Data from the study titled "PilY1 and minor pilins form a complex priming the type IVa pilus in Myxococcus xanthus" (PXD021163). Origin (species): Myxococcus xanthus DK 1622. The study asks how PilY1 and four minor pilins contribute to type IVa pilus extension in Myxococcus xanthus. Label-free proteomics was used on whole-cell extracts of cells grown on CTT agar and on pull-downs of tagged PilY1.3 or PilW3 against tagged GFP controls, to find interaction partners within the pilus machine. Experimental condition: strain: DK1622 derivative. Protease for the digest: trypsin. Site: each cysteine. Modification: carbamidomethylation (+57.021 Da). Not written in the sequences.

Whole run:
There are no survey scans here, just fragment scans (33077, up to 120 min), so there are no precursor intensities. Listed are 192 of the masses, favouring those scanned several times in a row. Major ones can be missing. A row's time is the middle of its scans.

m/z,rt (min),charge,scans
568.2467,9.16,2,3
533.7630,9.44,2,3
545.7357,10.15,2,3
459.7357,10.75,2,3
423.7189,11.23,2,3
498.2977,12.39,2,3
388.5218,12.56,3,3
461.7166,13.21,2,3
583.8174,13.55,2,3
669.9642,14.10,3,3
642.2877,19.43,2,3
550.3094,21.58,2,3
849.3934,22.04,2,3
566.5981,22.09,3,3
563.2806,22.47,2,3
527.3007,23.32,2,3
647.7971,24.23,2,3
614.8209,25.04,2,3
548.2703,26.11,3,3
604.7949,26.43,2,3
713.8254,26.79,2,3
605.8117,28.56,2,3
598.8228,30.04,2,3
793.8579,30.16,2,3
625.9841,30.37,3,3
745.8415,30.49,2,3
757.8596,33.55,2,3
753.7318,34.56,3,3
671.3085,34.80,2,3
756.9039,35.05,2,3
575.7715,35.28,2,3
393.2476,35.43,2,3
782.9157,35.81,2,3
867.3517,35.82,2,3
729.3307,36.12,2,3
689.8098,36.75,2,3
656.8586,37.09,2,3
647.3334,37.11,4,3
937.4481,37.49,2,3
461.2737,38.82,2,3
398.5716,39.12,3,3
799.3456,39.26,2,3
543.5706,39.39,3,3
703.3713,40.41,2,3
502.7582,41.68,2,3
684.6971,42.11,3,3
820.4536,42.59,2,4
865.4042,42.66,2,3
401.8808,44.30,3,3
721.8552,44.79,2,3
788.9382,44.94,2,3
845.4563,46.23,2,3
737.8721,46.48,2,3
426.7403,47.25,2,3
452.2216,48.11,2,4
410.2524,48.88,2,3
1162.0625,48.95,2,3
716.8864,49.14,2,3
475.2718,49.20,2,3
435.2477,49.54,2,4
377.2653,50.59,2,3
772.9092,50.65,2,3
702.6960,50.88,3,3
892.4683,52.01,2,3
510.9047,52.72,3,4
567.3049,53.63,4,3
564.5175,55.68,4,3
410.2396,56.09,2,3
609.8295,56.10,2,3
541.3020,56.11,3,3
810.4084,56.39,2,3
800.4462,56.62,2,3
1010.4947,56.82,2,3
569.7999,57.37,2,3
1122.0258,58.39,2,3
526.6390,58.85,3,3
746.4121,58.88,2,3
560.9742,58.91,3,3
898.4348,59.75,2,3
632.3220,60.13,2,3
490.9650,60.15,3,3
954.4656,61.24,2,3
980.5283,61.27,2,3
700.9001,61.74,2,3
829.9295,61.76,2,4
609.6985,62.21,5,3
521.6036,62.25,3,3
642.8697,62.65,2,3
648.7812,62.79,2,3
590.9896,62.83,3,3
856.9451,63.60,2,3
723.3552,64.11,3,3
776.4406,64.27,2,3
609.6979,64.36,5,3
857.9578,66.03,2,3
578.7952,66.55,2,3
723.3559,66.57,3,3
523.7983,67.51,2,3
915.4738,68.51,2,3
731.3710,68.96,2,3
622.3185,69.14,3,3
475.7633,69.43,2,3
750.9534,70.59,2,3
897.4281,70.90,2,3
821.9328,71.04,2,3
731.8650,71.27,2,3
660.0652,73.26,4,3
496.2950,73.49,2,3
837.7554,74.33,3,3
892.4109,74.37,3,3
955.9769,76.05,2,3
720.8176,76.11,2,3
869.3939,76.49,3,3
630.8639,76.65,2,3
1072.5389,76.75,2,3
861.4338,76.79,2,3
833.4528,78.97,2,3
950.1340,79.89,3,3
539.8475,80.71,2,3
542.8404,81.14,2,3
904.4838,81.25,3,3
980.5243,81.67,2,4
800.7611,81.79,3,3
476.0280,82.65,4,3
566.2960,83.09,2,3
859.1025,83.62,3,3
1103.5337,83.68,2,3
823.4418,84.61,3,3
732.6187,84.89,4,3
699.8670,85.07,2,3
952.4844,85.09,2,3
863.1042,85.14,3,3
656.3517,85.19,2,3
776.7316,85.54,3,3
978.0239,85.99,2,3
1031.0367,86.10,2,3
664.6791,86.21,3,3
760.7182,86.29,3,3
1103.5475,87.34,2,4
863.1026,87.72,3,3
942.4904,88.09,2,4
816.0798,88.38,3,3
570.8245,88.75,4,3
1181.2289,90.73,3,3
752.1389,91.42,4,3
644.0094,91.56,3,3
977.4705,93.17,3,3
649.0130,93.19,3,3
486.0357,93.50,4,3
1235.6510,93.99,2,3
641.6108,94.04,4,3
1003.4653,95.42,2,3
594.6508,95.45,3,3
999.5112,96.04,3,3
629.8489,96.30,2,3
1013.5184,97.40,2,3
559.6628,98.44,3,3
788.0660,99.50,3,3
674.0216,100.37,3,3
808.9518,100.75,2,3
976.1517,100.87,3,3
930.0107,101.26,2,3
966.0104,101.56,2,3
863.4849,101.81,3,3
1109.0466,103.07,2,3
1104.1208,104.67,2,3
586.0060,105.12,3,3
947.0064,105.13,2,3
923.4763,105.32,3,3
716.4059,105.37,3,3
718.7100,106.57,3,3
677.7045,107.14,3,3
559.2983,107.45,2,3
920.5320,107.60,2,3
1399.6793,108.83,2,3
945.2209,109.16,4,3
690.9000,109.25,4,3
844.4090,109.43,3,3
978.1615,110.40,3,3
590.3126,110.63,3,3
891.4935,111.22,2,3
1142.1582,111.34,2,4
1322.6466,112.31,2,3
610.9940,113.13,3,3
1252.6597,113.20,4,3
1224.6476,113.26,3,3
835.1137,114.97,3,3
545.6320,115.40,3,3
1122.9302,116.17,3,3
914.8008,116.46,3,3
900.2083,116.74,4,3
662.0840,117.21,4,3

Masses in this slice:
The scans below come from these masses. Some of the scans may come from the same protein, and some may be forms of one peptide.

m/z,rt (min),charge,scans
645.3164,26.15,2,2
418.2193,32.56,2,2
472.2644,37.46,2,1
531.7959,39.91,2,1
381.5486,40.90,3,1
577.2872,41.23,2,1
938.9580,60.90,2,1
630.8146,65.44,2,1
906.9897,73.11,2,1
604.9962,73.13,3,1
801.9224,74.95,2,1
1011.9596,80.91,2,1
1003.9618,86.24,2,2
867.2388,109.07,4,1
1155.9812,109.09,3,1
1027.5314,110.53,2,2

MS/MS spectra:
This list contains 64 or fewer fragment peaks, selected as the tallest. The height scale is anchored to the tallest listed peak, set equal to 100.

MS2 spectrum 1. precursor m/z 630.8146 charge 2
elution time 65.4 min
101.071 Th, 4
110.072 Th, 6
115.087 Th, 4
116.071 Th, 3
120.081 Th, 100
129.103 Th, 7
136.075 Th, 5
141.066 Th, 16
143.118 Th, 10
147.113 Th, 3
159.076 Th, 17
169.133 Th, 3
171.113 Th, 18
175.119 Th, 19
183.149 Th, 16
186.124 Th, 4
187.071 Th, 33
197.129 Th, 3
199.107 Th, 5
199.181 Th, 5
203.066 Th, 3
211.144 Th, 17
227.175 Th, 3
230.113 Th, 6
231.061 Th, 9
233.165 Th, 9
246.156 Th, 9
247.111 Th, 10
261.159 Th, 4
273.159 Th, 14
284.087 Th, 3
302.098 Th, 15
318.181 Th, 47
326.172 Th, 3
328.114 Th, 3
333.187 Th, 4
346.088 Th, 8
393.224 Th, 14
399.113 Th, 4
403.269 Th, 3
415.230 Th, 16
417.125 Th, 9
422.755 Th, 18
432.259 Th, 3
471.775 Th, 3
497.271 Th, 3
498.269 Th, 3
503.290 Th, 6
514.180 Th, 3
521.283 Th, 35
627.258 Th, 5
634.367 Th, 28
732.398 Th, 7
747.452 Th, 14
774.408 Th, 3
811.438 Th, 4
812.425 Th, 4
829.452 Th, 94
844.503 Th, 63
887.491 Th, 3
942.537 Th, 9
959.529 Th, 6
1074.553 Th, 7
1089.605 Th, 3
Peptide call: ADDDPLIQFAR (0.90)
Annotation:
101.071,imm(Q)
120.081,imm(F)
159.076,a2
175.119,y1
183.149,int PL-CO
187.071,b2
199.181,int LI-CO
203.066,int DD-CO
211.144,int PL
227.175,int LI
231.061,int DD
246.156,y2
284.087,b3-H2O
302.098,b3
326.172,int DPL
328.114,int DDP
346.088,int DDD
393.224,y3
399.113,b4-H2O
417.125,b4
422.755,y7²⁺
514.180,b5
521.283,y4
627.258,b6
634.367,y5
747.452,y6
844.503,y7
959.529,y8
1074.553,y9

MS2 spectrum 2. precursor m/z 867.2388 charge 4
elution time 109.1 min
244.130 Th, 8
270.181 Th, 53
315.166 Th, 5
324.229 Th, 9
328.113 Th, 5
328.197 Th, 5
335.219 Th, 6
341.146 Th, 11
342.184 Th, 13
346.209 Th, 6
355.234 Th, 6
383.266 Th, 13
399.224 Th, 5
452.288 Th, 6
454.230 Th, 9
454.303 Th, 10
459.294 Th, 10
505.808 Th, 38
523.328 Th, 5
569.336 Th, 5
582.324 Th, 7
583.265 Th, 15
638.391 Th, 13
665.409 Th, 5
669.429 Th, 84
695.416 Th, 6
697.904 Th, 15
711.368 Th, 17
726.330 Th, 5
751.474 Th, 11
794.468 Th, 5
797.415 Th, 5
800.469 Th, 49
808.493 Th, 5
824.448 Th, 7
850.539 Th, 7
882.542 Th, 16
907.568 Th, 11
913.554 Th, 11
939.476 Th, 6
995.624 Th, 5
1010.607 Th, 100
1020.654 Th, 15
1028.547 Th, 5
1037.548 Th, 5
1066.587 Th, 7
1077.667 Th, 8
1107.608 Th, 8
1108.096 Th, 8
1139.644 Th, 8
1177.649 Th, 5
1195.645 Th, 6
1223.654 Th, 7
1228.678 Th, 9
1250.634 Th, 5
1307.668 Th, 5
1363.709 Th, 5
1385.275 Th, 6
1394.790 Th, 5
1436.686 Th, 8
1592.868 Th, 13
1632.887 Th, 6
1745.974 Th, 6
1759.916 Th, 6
Peptide call: AVVLADKPLLGPDDLDLKPENLEPIMPLLQAK (0.99)
From: Sigma-54 dependent transcriptional regulator, Fis family (MXAN_4020, Q1D574)
Annotation:
244.130,int DK
270.181,b3
315.166,int ADK
324.229,int PLL
328.113,int PDD
328.197,y3-H2O
335.219,y6²⁺
341.146,int PEN
342.184,int PIM
346.209,y3
355.234,int LLQ
383.266,b4
399.224,int VLAD
452.288,int PLLQ
454.230,int PENL
454.303,b5
459.294,y4
505.808,y9²⁺
523.328,int PLLQA
569.336,b6
665.409,int PIMPLL
669.429,y6
794.468,b8
800.469,y7
907.568,b9
913.554,y8
1010.607,y9
1020.654,b10
1077.667,b11
1107.608,b21²⁺
1139.644,y10
1223.654,y22²⁺
1228.678,b23²⁺
1385.275,y25²⁺
1592.868,y14
1632.887,b16
1745.974,b17

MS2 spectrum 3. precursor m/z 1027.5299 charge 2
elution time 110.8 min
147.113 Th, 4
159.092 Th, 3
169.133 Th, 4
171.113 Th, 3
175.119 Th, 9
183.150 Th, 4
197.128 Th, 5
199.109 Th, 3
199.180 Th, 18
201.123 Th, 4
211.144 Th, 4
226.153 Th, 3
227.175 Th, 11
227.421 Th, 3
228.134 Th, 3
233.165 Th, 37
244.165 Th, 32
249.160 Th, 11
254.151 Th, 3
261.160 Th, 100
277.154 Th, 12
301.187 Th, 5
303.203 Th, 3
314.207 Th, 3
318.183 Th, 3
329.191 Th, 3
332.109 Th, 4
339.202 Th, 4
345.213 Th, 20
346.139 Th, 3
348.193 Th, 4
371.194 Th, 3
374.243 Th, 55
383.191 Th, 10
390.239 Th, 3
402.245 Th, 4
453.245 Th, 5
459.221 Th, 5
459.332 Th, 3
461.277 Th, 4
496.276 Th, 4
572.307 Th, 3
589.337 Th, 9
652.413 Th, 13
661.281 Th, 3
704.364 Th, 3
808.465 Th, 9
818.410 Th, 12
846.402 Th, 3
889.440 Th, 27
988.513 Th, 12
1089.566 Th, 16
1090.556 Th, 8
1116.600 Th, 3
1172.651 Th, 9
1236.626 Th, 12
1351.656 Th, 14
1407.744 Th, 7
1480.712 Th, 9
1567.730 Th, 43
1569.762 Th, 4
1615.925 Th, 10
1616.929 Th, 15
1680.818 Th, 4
Peptide call: FLLISEDFTVANDMLTPK (0.99)
From: Long-chain-fatty-acid--CoA ligase (MXAN_2536, Q1D9B8)
Annotation:
147.113,y1
171.113,int VA
199.109,int TP
199.180,int LL-CO
201.123,int IS
226.153,y2-H2O
227.175,int LL
233.165,a2
244.165,y2
261.160,b2
314.207,int LIS
332.109,int SED
345.213,y3
348.193,int FTV
374.243,b3
572.307,y5-NH3
589.337,y5
704.364,y6
818.410,y7
889.440,y8
988.513,y9
1089.566,y10
1236.626,y11
1351.656,y12
1567.730,y14
1680.818,y15

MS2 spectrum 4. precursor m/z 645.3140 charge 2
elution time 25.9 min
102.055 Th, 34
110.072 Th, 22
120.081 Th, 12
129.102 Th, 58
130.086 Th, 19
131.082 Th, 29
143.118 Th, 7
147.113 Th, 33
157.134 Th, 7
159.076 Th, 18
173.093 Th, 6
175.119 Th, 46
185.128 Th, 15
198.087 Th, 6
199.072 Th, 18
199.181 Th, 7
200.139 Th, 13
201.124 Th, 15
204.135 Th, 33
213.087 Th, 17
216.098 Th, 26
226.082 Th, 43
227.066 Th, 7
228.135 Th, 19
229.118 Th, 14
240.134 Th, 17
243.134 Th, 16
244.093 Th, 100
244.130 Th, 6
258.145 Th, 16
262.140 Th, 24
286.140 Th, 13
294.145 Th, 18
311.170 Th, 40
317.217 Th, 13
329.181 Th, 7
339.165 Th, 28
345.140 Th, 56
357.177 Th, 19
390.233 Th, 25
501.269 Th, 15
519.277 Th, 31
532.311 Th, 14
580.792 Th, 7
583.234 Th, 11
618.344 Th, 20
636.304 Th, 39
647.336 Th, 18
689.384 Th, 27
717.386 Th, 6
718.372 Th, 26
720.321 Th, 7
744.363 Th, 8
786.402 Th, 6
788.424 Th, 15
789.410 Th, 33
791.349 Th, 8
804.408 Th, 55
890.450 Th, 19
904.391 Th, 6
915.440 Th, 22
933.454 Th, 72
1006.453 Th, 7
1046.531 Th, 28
Peptide call: ENIEDAVEKDK (0.99)
From: Sigma-54 dependent transcriptional regulator, Fis family (MXAN_4020, Q1D574)
Annotation:
102.055,a1
129.102,y1-H2O
130.086,y1-NH3
147.113,y1
200.139,int NI-CO
201.124,int VE-CO
216.098,a2
226.082,b2-H2O
227.066,b2-NH3
228.135,int NI
229.118,int VE
240.134,int EK-H2O
243.134,int IE
244.093,b2
244.130,y2-H2O
258.145,int EK
262.140,y2
286.140,int DAV
329.181,a3
339.165,b3-H2O
357.177,b3
390.233,y3
501.269,y4-H2O
519.277,y4
580.792,y10²⁺
583.234,b5-H2O
618.344,y5
636.304,p-H2O²⁺
689.384,y6
786.402,y7-H2O
804.408,y7
915.440,y8-H2O
933.454,y8
1046.531,y9

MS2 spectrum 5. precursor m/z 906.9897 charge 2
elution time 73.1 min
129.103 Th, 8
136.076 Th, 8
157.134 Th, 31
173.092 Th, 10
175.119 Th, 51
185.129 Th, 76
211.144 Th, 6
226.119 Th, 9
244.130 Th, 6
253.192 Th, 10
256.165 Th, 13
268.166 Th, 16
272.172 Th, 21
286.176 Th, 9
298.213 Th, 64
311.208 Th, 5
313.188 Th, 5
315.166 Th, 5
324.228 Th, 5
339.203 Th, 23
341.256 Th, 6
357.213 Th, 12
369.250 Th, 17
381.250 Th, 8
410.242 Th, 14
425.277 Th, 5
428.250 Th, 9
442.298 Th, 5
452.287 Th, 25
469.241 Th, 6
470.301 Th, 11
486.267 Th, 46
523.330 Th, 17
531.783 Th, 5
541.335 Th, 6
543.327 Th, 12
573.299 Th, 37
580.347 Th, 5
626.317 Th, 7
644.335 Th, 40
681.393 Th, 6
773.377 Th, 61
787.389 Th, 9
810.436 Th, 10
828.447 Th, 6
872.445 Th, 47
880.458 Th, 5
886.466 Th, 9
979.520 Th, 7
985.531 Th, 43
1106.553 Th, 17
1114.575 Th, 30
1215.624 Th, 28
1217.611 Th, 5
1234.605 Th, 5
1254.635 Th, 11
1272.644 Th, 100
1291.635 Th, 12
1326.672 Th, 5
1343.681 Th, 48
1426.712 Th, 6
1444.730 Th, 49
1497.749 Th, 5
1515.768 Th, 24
Peptide call: ALLATAGTELVEASPVDR (0.99)
From: NADAR domain-containing protein (MXAN_5330, Q1D1J3)
Annotation:
157.134,a2
173.092,int AT
175.119,y1
185.129,b2
226.119,int ATA-H2O
244.130,int ATA
268.166,int LAT-H2O
286.176,int LAT
298.213,b3
341.256,a4
357.213,int LATA
369.250,b4
452.287,b5-H2O
469.241,y4-NH3
470.301,b5
486.267,y4
523.330,b6-H2O
541.335,b6
573.299,y5
580.347,b7-H2O
644.335,y6
681.393,b8-H2O
773.377,y7
810.436,b9-H2O
828.447,b9
872.445,y8
985.531,y9
1114.575,y10
1215.624,y11
1254.635,y12-H2O
1272.644,y12
1343.681,y13
1426.712,y14-H2O
1444.730,y14
1497.749,y15-H2O
1515.768,y15

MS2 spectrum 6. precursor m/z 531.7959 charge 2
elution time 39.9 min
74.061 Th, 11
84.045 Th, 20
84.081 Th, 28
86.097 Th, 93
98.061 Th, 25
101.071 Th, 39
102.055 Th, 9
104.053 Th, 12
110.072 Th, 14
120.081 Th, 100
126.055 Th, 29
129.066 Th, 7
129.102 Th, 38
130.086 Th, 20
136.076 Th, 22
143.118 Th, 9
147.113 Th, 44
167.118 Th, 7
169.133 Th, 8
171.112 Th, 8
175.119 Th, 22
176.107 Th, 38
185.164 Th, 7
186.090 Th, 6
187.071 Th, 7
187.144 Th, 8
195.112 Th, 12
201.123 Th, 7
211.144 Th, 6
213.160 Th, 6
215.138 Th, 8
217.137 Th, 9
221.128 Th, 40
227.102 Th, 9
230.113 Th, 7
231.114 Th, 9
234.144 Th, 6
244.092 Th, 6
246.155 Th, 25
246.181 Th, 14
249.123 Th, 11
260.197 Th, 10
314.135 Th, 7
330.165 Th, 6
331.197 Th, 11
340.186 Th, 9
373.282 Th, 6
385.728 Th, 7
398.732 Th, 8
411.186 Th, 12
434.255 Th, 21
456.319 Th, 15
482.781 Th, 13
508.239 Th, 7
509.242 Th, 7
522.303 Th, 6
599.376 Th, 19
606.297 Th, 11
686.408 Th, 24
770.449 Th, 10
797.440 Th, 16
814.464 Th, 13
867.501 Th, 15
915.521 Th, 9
Peptide call: FTQSPELLK (0.99)
From: NADAR domain-containing protein (MXAN_5330, Q1D1J3)
Annotation:
74.061,imm(T)
84.045,imm(E-H2O)
84.081,imm(K-NH3)
86.097,imm(L/I)
101.071,imm(Q)
102.055,imm(E)
120.081,imm(F)
129.102,y1-H2O
130.086,y1-NH3
147.113,y1
221.128,a2
231.114,b2-H2O
249.123,b2
260.197,y2
314.135,int SPE
340.186,int PEL
373.282,y3
398.732,y7-H2O²⁺
599.376,y5
686.408,y6
797.440,y7-NH3
814.464,y7
915.521,y8

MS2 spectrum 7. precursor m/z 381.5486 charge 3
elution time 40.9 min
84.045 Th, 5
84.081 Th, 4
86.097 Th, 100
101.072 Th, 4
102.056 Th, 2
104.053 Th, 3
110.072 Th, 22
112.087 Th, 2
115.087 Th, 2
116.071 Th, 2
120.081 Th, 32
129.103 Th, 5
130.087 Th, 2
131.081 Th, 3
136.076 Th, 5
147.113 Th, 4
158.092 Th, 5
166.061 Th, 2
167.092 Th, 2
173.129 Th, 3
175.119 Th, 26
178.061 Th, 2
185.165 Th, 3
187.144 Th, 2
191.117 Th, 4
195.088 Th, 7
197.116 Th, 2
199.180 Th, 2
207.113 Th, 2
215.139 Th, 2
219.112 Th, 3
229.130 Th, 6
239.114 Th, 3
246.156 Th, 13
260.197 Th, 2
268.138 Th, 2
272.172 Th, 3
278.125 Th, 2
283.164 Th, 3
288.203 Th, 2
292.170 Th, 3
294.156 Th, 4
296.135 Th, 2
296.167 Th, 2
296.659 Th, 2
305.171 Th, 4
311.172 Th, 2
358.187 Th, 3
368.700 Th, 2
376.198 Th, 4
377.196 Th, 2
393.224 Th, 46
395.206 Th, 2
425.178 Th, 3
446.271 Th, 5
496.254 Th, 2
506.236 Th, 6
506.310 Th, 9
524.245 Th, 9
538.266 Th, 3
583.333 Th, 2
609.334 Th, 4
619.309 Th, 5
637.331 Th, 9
Peptide call: VGHTELIFAR (0.50); else VGHTELLFAR (0.50)
From: Sigma-54 dependent transcriptional regulator, Fis family (MXAN_4020, Q1D574)
Annotation under the best match:
84.045,imm(E-H2O)
86.097,imm(L/I)
102.056,imm(E)
110.072,imm(H)
112.087,imm(R-NH3)
120.081,imm(F)
129.103,a2
158.092,y1-NH3
167.092,int GH-CO
175.119,y1
191.117,int FA-CO
195.088,int GH
197.116,y3²⁺
219.112,int FA
229.130,y2-NH3
239.114,int HT
246.156,y2
278.125,int GHT-H2O
294.156,b3
296.135,int GHT
376.198,y3-NH3
377.196,b4-H2O
393.224,y3
395.206,b4
425.178,int GHTE
496.254,a5
506.236,b5-H2O
506.310,y4
524.245,b5
609.334,a6
637.331,b6

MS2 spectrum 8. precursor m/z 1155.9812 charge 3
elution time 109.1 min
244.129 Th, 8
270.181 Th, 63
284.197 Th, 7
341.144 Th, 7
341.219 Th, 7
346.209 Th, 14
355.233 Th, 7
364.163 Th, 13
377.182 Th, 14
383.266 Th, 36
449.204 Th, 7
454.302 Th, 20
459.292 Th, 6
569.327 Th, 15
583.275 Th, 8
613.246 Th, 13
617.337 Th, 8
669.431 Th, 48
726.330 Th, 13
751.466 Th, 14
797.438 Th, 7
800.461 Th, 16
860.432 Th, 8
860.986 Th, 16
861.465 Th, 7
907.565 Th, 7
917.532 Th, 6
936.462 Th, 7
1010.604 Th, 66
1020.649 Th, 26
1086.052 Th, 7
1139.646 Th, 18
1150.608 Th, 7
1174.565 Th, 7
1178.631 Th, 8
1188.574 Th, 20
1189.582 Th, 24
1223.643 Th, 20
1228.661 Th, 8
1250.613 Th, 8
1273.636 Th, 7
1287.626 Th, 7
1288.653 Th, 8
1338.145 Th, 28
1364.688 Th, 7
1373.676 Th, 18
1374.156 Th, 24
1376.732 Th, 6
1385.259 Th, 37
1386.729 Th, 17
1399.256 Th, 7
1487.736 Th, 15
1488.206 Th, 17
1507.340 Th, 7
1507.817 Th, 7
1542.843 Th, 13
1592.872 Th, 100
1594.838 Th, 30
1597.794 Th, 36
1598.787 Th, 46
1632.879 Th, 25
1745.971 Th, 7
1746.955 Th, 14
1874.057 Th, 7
The same neutral mass as scan 2, in a different charge state and at about the same time. Recurring here: scan 2's y4, y6, y7, y9, y10, y14, y22²⁺ and y25²⁺.
Peptide call: AVVLADKPLLGPDDLDLKPENLEPIMPLLQAK (0.99)
From: Sigma-54 dependent transcriptional regulator, Fis family (MXAN_4020, Q1D574)
Annotation:
244.129,int DK
270.181,b3
284.197,int VLA
341.144,int PEN
346.209,y3
355.233,int LLQ
383.266,b4
454.302,b5
459.292,y4
569.327,b6
583.275,int PENLE
669.431,y6
800.461,y7
860.986,y15²⁺
907.565,b9
917.532,y16²⁺
1010.604,y9
1020.649,b10
1139.646,y10
1223.643,y22²⁺
1228.661,b23²⁺
1376.732,y25-NH3²⁺
1385.259,y25²⁺
1399.256,b26²⁺
1592.872,y14
1632.879,b16
1745.971,b17
1874.057,b18

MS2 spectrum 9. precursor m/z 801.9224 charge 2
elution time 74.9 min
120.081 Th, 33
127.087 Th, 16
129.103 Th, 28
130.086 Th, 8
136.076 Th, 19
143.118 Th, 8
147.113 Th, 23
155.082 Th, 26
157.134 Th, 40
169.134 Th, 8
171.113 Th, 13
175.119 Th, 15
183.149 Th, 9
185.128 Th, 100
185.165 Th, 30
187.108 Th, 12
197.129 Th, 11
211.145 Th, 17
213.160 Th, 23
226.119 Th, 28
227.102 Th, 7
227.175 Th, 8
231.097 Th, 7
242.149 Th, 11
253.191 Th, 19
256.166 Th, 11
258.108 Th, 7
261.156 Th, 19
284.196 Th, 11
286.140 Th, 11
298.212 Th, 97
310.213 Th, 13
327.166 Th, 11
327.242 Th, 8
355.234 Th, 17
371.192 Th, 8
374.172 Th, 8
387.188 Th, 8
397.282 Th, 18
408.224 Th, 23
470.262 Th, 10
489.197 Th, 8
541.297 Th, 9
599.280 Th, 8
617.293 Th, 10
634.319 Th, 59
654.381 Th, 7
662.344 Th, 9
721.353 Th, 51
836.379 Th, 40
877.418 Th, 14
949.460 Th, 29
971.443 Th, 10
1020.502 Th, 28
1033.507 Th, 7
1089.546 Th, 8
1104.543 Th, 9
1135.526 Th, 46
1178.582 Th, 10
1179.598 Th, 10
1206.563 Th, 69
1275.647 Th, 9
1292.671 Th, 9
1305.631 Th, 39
Peptide call: ALIVADALDSPEFNK (0.99)
From: Sigma-54 dependent transcriptional regulator, Fis family (MXAN_4020, Q1D574)
Annotation:
120.081,imm(F)
129.103,y1-H2O
130.086,y1-NH3
143.118,int VA-CO
147.113,y1
157.134,a2
171.113,int VA
185.128,b2
185.165,int IV-CO
213.160,int IV
227.102,int PE
227.175,int LI
258.108,int ADA
261.156,y2
284.196,int IVA
286.140,int VAD
298.212,b3
371.192,int ADAL
374.172,int PEF
387.188,int ALDS
397.282,b4
408.224,y3
617.293,y5-NH3
634.319,y5
654.381,b7
721.353,y6
836.379,y7
949.460,y8
1020.502,y9
1135.526,y10
1206.563,y11
1305.631,y12

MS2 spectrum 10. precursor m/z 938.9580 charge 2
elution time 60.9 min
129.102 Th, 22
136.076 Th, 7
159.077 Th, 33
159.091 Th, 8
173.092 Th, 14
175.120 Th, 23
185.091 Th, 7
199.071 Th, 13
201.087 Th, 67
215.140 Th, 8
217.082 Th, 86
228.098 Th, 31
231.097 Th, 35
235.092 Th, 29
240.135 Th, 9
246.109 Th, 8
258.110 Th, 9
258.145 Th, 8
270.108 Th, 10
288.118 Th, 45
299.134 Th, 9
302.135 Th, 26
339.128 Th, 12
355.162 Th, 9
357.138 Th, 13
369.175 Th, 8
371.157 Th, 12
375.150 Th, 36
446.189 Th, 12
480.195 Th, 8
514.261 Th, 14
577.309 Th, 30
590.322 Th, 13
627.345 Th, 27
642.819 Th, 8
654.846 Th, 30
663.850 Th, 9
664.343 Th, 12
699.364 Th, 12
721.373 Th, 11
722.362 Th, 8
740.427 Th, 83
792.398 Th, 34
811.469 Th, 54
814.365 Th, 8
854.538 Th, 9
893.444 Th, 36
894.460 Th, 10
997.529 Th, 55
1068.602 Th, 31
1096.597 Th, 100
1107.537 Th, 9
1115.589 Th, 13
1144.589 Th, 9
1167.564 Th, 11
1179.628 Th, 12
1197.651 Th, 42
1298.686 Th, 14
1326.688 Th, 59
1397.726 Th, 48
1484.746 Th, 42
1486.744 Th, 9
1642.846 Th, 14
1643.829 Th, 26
Peptide call: LREDLLAEGVTEASSAES (0.99)
From: NADAR domain-containing protein (MXAN_5330, Q1D1J3)
Annotation:
159.077,int AS
173.092,int AE-CO
201.087,int AE
217.082,y2-H2O
228.098,int ASS-H2O
231.097,int TE
235.092,y2
240.135,int GVT-H2O
246.109,int ASS
258.110,int AEG
258.145,int GVT
288.118,y3-H2O
302.135,int TEA
375.150,y4-H2O
480.195,y5
514.261,b4
590.322,b11-H2O²⁺
627.345,b5
654.846,b12-H2O²⁺
663.850,b12²⁺
699.364,b13²⁺
740.427,b6
811.469,b7
997.529,b9
1068.602,a10
1096.597,b10
1179.628,b11-H2O
1197.651,b11
1298.686,a12
1326.688,b12
1397.726,b13
1484.746,b14
1642.846,b16

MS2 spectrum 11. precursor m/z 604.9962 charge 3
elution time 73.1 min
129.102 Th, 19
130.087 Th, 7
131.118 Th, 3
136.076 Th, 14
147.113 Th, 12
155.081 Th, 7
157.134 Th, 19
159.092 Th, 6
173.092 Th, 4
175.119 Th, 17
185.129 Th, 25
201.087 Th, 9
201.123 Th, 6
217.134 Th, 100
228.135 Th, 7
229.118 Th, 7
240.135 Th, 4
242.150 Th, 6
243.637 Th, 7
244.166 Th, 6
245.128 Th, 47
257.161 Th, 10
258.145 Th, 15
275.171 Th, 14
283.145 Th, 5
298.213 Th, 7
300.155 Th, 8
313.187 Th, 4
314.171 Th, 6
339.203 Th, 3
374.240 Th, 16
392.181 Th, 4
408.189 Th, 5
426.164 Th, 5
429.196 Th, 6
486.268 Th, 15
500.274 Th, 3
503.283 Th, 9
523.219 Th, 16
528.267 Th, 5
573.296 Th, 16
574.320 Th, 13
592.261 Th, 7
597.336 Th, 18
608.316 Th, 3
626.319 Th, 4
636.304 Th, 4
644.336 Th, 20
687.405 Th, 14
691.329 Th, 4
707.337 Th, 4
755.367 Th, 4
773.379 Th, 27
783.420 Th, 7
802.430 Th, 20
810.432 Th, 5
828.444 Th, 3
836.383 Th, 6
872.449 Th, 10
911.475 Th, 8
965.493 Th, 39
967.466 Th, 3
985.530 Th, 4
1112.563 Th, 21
The same neutral mass as scan 5, in a different charge state and at about the same time. Shared peaks include scan 5's b9, y1, y4, y5, y6, y7, y8 and y9.
Peptide call: ALLATAGTELVEASPVDR (0.99)
From: NADAR domain-containing protein (MXAN_5330, Q1D1J3)
Annotation:
157.134,a2
175.119,y1
185.129,b2
243.637,y4²⁺
298.213,b3
300.155,int VEA
486.268,y4
573.296,y5
608.316,y11²⁺
644.336,y6
755.367,y7-H2O
773.379,y7
810.432,b9-H2O
828.444,b9
872.449,y8
985.530,y9

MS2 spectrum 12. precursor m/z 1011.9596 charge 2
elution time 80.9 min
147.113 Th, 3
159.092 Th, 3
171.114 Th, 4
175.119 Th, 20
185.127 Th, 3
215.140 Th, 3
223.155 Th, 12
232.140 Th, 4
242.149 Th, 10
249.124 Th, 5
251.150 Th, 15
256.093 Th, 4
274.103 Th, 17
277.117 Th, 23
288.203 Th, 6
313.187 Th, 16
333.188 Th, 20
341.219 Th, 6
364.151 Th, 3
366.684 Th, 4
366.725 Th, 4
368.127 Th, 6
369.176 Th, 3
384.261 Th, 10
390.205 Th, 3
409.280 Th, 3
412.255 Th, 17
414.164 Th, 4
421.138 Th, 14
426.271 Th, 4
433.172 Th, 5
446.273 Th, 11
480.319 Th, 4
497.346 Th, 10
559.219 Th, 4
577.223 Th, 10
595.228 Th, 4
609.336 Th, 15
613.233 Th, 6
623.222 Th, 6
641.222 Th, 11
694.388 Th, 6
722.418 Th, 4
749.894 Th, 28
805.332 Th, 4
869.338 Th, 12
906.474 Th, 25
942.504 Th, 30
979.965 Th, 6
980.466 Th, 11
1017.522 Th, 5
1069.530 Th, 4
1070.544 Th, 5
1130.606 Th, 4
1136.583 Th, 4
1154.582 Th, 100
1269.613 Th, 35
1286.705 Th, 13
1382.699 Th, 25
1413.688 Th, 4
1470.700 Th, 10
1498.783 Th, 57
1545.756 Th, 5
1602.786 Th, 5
Peptide call: TGDM(+15.99)GYLDPDGYLYITGR (0.99)
From: Long-chain-fatty-acid--CoA ligase (MXAN_2536, Q1D9B8)
Annotation:
175.119,y1
215.140,int IT
232.140,y2
256.093,b3-H2O
274.103,b3
333.188,y3
368.127,int M(+15.99)GY
414.164,b5-CH4SO
421.138,b4
433.172,int PDGY
446.273,y4
577.223,b6-CH4SO
609.336,y5
613.233,a6
641.222,b6
722.418,y6
805.332,b8-CH4SO
869.338,b8
942.504,y8
979.965,p-CH4SO²⁺
980.466,p-CH4SO²⁺ 13C
1136.583,y10-H2O
1154.582,y10
1269.613,y11
1382.699,y12
1545.756,y13
1602.786,y14

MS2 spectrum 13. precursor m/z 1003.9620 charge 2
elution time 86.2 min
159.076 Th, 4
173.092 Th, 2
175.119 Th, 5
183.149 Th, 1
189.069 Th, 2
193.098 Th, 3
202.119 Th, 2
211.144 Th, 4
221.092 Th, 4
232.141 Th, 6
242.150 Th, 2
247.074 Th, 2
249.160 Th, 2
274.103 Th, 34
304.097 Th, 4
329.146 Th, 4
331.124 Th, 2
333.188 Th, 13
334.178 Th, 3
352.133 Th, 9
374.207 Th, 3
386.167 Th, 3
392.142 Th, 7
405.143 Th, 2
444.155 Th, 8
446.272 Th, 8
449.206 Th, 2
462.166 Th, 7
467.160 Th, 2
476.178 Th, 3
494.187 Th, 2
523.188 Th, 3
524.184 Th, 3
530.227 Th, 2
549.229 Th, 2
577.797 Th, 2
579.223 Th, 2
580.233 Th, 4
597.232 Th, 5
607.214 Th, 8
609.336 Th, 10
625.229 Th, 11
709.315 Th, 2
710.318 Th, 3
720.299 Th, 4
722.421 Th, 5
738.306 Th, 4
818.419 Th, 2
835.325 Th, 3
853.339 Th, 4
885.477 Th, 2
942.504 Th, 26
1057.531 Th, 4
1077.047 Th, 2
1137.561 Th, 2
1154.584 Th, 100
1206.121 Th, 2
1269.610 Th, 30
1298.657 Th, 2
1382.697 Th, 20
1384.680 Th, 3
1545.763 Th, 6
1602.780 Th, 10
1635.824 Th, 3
Against scan 12, the neutral mass is about 16.00 Da lighter. Recurring here: that scan's y5, y6, y8, y10, y11, y12, y13 and y14. Shifted by that mass: that scan's b4 to 405.143, b6 to 625.229, b8 to 853.339.
Peptide call: TGDMGYLDPDGYLYITGR (0.99)
From: Long-chain-fatty-acid--CoA ligase (MXAN_2536, Q1D9B8)
Annotation:
159.076,b2
175.119,y1
189.069,int MG
193.098,int GY-CO
221.092,int GY
232.141,y2
247.074,int DM
274.103,b3
304.097,int GDM
333.188,y3
334.178,int GYL
352.133,int MGY
405.143,b4
444.155,b5-H2O
446.272,y4
449.206,int GYLD
462.166,b5
467.160,int DMGY
577.797,y10²⁺
597.232,a6
607.214,b6-H2O
609.336,y5
625.229,b6
709.315,int PDGYLY
710.318,a7
720.299,b7-H2O
722.421,y6
738.306,b7
835.325,b8-H2O
853.339,b8
885.477,y7
942.504,y8
1057.531,y9
1137.561,y10-NH3
1154.584,y10
1269.610,y11
1382.697,y12
1545.763,y13
1602.780,y14

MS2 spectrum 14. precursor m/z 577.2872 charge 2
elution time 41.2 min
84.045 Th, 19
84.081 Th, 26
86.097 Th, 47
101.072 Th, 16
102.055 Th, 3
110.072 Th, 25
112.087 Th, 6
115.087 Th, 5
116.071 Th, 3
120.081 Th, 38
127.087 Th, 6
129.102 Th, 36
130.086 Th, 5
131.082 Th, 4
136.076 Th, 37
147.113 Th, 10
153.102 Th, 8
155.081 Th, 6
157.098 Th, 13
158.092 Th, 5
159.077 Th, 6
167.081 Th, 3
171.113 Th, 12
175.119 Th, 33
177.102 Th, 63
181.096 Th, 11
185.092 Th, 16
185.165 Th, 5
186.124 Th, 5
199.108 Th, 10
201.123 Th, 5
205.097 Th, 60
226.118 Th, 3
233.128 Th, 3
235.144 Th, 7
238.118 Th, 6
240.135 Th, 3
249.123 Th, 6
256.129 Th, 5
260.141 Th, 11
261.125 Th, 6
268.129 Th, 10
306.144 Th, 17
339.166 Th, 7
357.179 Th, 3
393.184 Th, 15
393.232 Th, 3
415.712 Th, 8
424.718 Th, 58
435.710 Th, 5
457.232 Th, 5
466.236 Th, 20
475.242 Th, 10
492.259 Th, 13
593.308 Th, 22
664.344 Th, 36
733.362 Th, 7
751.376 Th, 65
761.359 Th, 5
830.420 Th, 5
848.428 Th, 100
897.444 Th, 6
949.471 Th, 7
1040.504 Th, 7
Peptide call: GFTPSATVSMR (0.99)
From: Sigma-54 dependent transcriptional regulator, Fis family (MXAN_4020, Q1D574)
Annotation:
112.087,imm(R-NH3)
120.081,imm(F)
131.082,int SA-CO
157.098,int PS-CO
158.092,y1-NH3
159.077,int SA
167.081,int PS-H2O
171.113,int TP-CO
175.119,y1
177.102,a2
181.096,int TP-H2O
185.092,int PS
199.108,int TP
201.123,int TV
205.097,b2
238.118,int PSA-H2O
249.123,int FT
256.129,int PSA
306.144,b3
357.179,int TPSA
415.712,y8-H2O²⁺
424.718,y8²⁺
466.236,y9-H2O²⁺
475.242,y9²⁺
492.259,y4
593.308,y5
664.344,y6
733.362,y7-H2O
751.376,y7
949.471,y9

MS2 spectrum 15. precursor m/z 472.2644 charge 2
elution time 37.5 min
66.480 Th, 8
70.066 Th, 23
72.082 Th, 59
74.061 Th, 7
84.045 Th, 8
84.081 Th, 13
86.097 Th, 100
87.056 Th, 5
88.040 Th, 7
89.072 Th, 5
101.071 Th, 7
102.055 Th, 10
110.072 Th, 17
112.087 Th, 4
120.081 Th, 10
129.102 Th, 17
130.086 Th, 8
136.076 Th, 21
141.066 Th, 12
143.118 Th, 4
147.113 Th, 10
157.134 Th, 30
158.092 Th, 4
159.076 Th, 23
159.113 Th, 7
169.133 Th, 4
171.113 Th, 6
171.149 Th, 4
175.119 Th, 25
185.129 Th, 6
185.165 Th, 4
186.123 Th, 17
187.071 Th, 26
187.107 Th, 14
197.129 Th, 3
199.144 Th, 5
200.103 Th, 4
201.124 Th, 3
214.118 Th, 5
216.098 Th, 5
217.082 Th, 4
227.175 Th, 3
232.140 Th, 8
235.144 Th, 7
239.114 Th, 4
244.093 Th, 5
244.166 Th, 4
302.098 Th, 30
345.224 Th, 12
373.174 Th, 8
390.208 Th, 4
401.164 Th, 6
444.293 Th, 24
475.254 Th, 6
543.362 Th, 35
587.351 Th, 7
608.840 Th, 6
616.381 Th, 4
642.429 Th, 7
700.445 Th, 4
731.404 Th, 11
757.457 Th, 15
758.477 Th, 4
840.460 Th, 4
Peptide call: GEDVVVLGR (0.99)
From: Sigma-54 dependent transcriptional regulator, Fis family (MXAN_4020, Q1D574)
Annotation:
72.082,imm(V)
84.045,imm(E-H2O)
86.097,imm(L/I)
88.040,imm(D)
102.055,imm(E)
112.087,imm(R-NH3)
143.118,int LG-CO
158.092,y1-NH3
159.076,a2
171.113,int LG
171.149,int VV-CO
175.119,y1
187.071,b2
199.144,int VV
232.140,y2
302.098,b3
345.224,y3
373.174,a4
401.164,b4
444.293,y4
543.362,y5
642.429,y6
757.457,y7

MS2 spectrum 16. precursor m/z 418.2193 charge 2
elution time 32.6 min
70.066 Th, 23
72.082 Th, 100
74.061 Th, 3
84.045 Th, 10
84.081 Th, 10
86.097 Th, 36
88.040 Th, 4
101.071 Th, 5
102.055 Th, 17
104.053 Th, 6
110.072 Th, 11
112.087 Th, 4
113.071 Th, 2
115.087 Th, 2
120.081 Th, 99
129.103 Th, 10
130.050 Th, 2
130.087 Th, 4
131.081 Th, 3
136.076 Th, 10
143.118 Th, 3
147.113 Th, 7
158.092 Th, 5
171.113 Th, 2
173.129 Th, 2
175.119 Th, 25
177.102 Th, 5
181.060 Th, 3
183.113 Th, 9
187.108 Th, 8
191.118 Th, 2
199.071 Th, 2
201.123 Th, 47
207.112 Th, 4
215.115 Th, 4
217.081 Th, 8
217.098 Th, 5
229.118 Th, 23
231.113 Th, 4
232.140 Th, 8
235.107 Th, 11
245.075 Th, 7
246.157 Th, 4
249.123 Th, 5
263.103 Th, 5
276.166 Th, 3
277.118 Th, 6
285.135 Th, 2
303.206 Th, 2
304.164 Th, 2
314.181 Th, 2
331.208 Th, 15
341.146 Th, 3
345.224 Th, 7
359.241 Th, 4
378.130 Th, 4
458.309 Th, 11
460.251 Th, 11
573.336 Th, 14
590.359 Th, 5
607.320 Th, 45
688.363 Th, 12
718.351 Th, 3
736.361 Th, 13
Peptide call: VEFEVGR (0.98)
From: Cold-shock protein CspC (cspC, Q1DEI3)
Annotation:
72.082,imm(V)
84.045,imm(E-H2O)
102.055,imm(E)
112.087,imm(R-NH3)
120.081,imm(F)
158.092,y1-NH3
175.119,y1
201.123,a2
215.115,y2-NH3
229.118,b2
232.140,y2
249.123,int EF-CO
277.118,int EF
304.164,y5²⁺
314.181,y3-NH3
331.208,y3
460.251,y4
607.320,y5
718.351,y6-H2O
736.361,y6
Probably mixed in: FDDLVAR (2+, m/z 418.22): y2 246.157, b2 263.103, y3 345.224, b3 378.130, y4 458.309, y5 573.336, y6 688.363

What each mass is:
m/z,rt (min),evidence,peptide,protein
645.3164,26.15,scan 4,ENIEDAVEKDK,"Sigma-54 dependent transcriptional regulator, Fis family (Q1D574)"
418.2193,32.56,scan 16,VEFEVGR,cspC
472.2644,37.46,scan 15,GEDVVVLGR,"Sigma-54 dependent transcriptional regulator, Fis family (Q1D574)"
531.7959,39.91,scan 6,FTQSPELLK,NADAR domain-containing protein (Q1D1J3)
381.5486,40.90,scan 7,VGHTELIFAR (I or L uncertain),"Sigma-54 dependent transcriptional regulator, Fis family (Q1D574)"
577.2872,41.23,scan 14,GFTPSATVSMR,"Sigma-54 dependent transcriptional regulator, Fis family (Q1D574)"
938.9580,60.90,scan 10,LREDLLAEGVTEASSAES,NADAR domain-containing protein (Q1D1J3)
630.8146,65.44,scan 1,ADDDPLIQFAR,-
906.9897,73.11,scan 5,ALLATAGTELVEASPVDR,NADAR domain-containing protein (Q1D1J3)
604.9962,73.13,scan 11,ALLATAGTELVEASPVDR,NADAR domain-containing protein (Q1D1J3)
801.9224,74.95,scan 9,ALIVADALDSPEFNK,"Sigma-54 dependent transcriptional regulator, Fis family (Q1D574)"
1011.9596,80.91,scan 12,TGDM(+15.99)GYLDPDGYLYITGR,Long-chain-fatty-acid--CoA ligase (Q1D9B8)
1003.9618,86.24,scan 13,TGDMGYLDPDGYLYITGR,Long-chain-fatty-acid--CoA ligase (Q1D9B8)
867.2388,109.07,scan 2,AVVLADKPLLGPDDLDLKPENLEPIMPLLQAK,"Sigma-54 dependent transcriptional regulator, Fis family (Q1D574)"
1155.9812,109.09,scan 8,AVVLADKPLLGPDDLDLKPENLEPIMPLLQAK,"Sigma-54 dependent transcriptional regulator, Fis family (Q1D574)"
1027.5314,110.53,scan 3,FLLISEDFTVANDMLTPK,Long-chain-fatty-acid--CoA ligase (Q1D9B8)

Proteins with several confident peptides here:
- Scans 2, 4, 7, 8, 9, 14 and 15: 6 peptides of Sigma-54 dependent transcriptional regulator, Fis family (MXAN_4020, Q1D574). These scans cover residues 83-92, 190-200, 215-229, 489-497, 513-523 and 541-572 of its 630 residues.
- Scans 3, 12 and 13: 2 peptides of Long-chain-fatty-acid--CoA ligase (MXAN_2536, Q1D9B8). These scans cover residues 440-457 and 556-573 of its 604 residues.
- Scans 5, 6, 10 and 11: 3 peptides of NADAR domain-containing protein (MXAN_5330, Q1D1J3). These scans cover residues 98-124 and 156-173 of its 173 residues.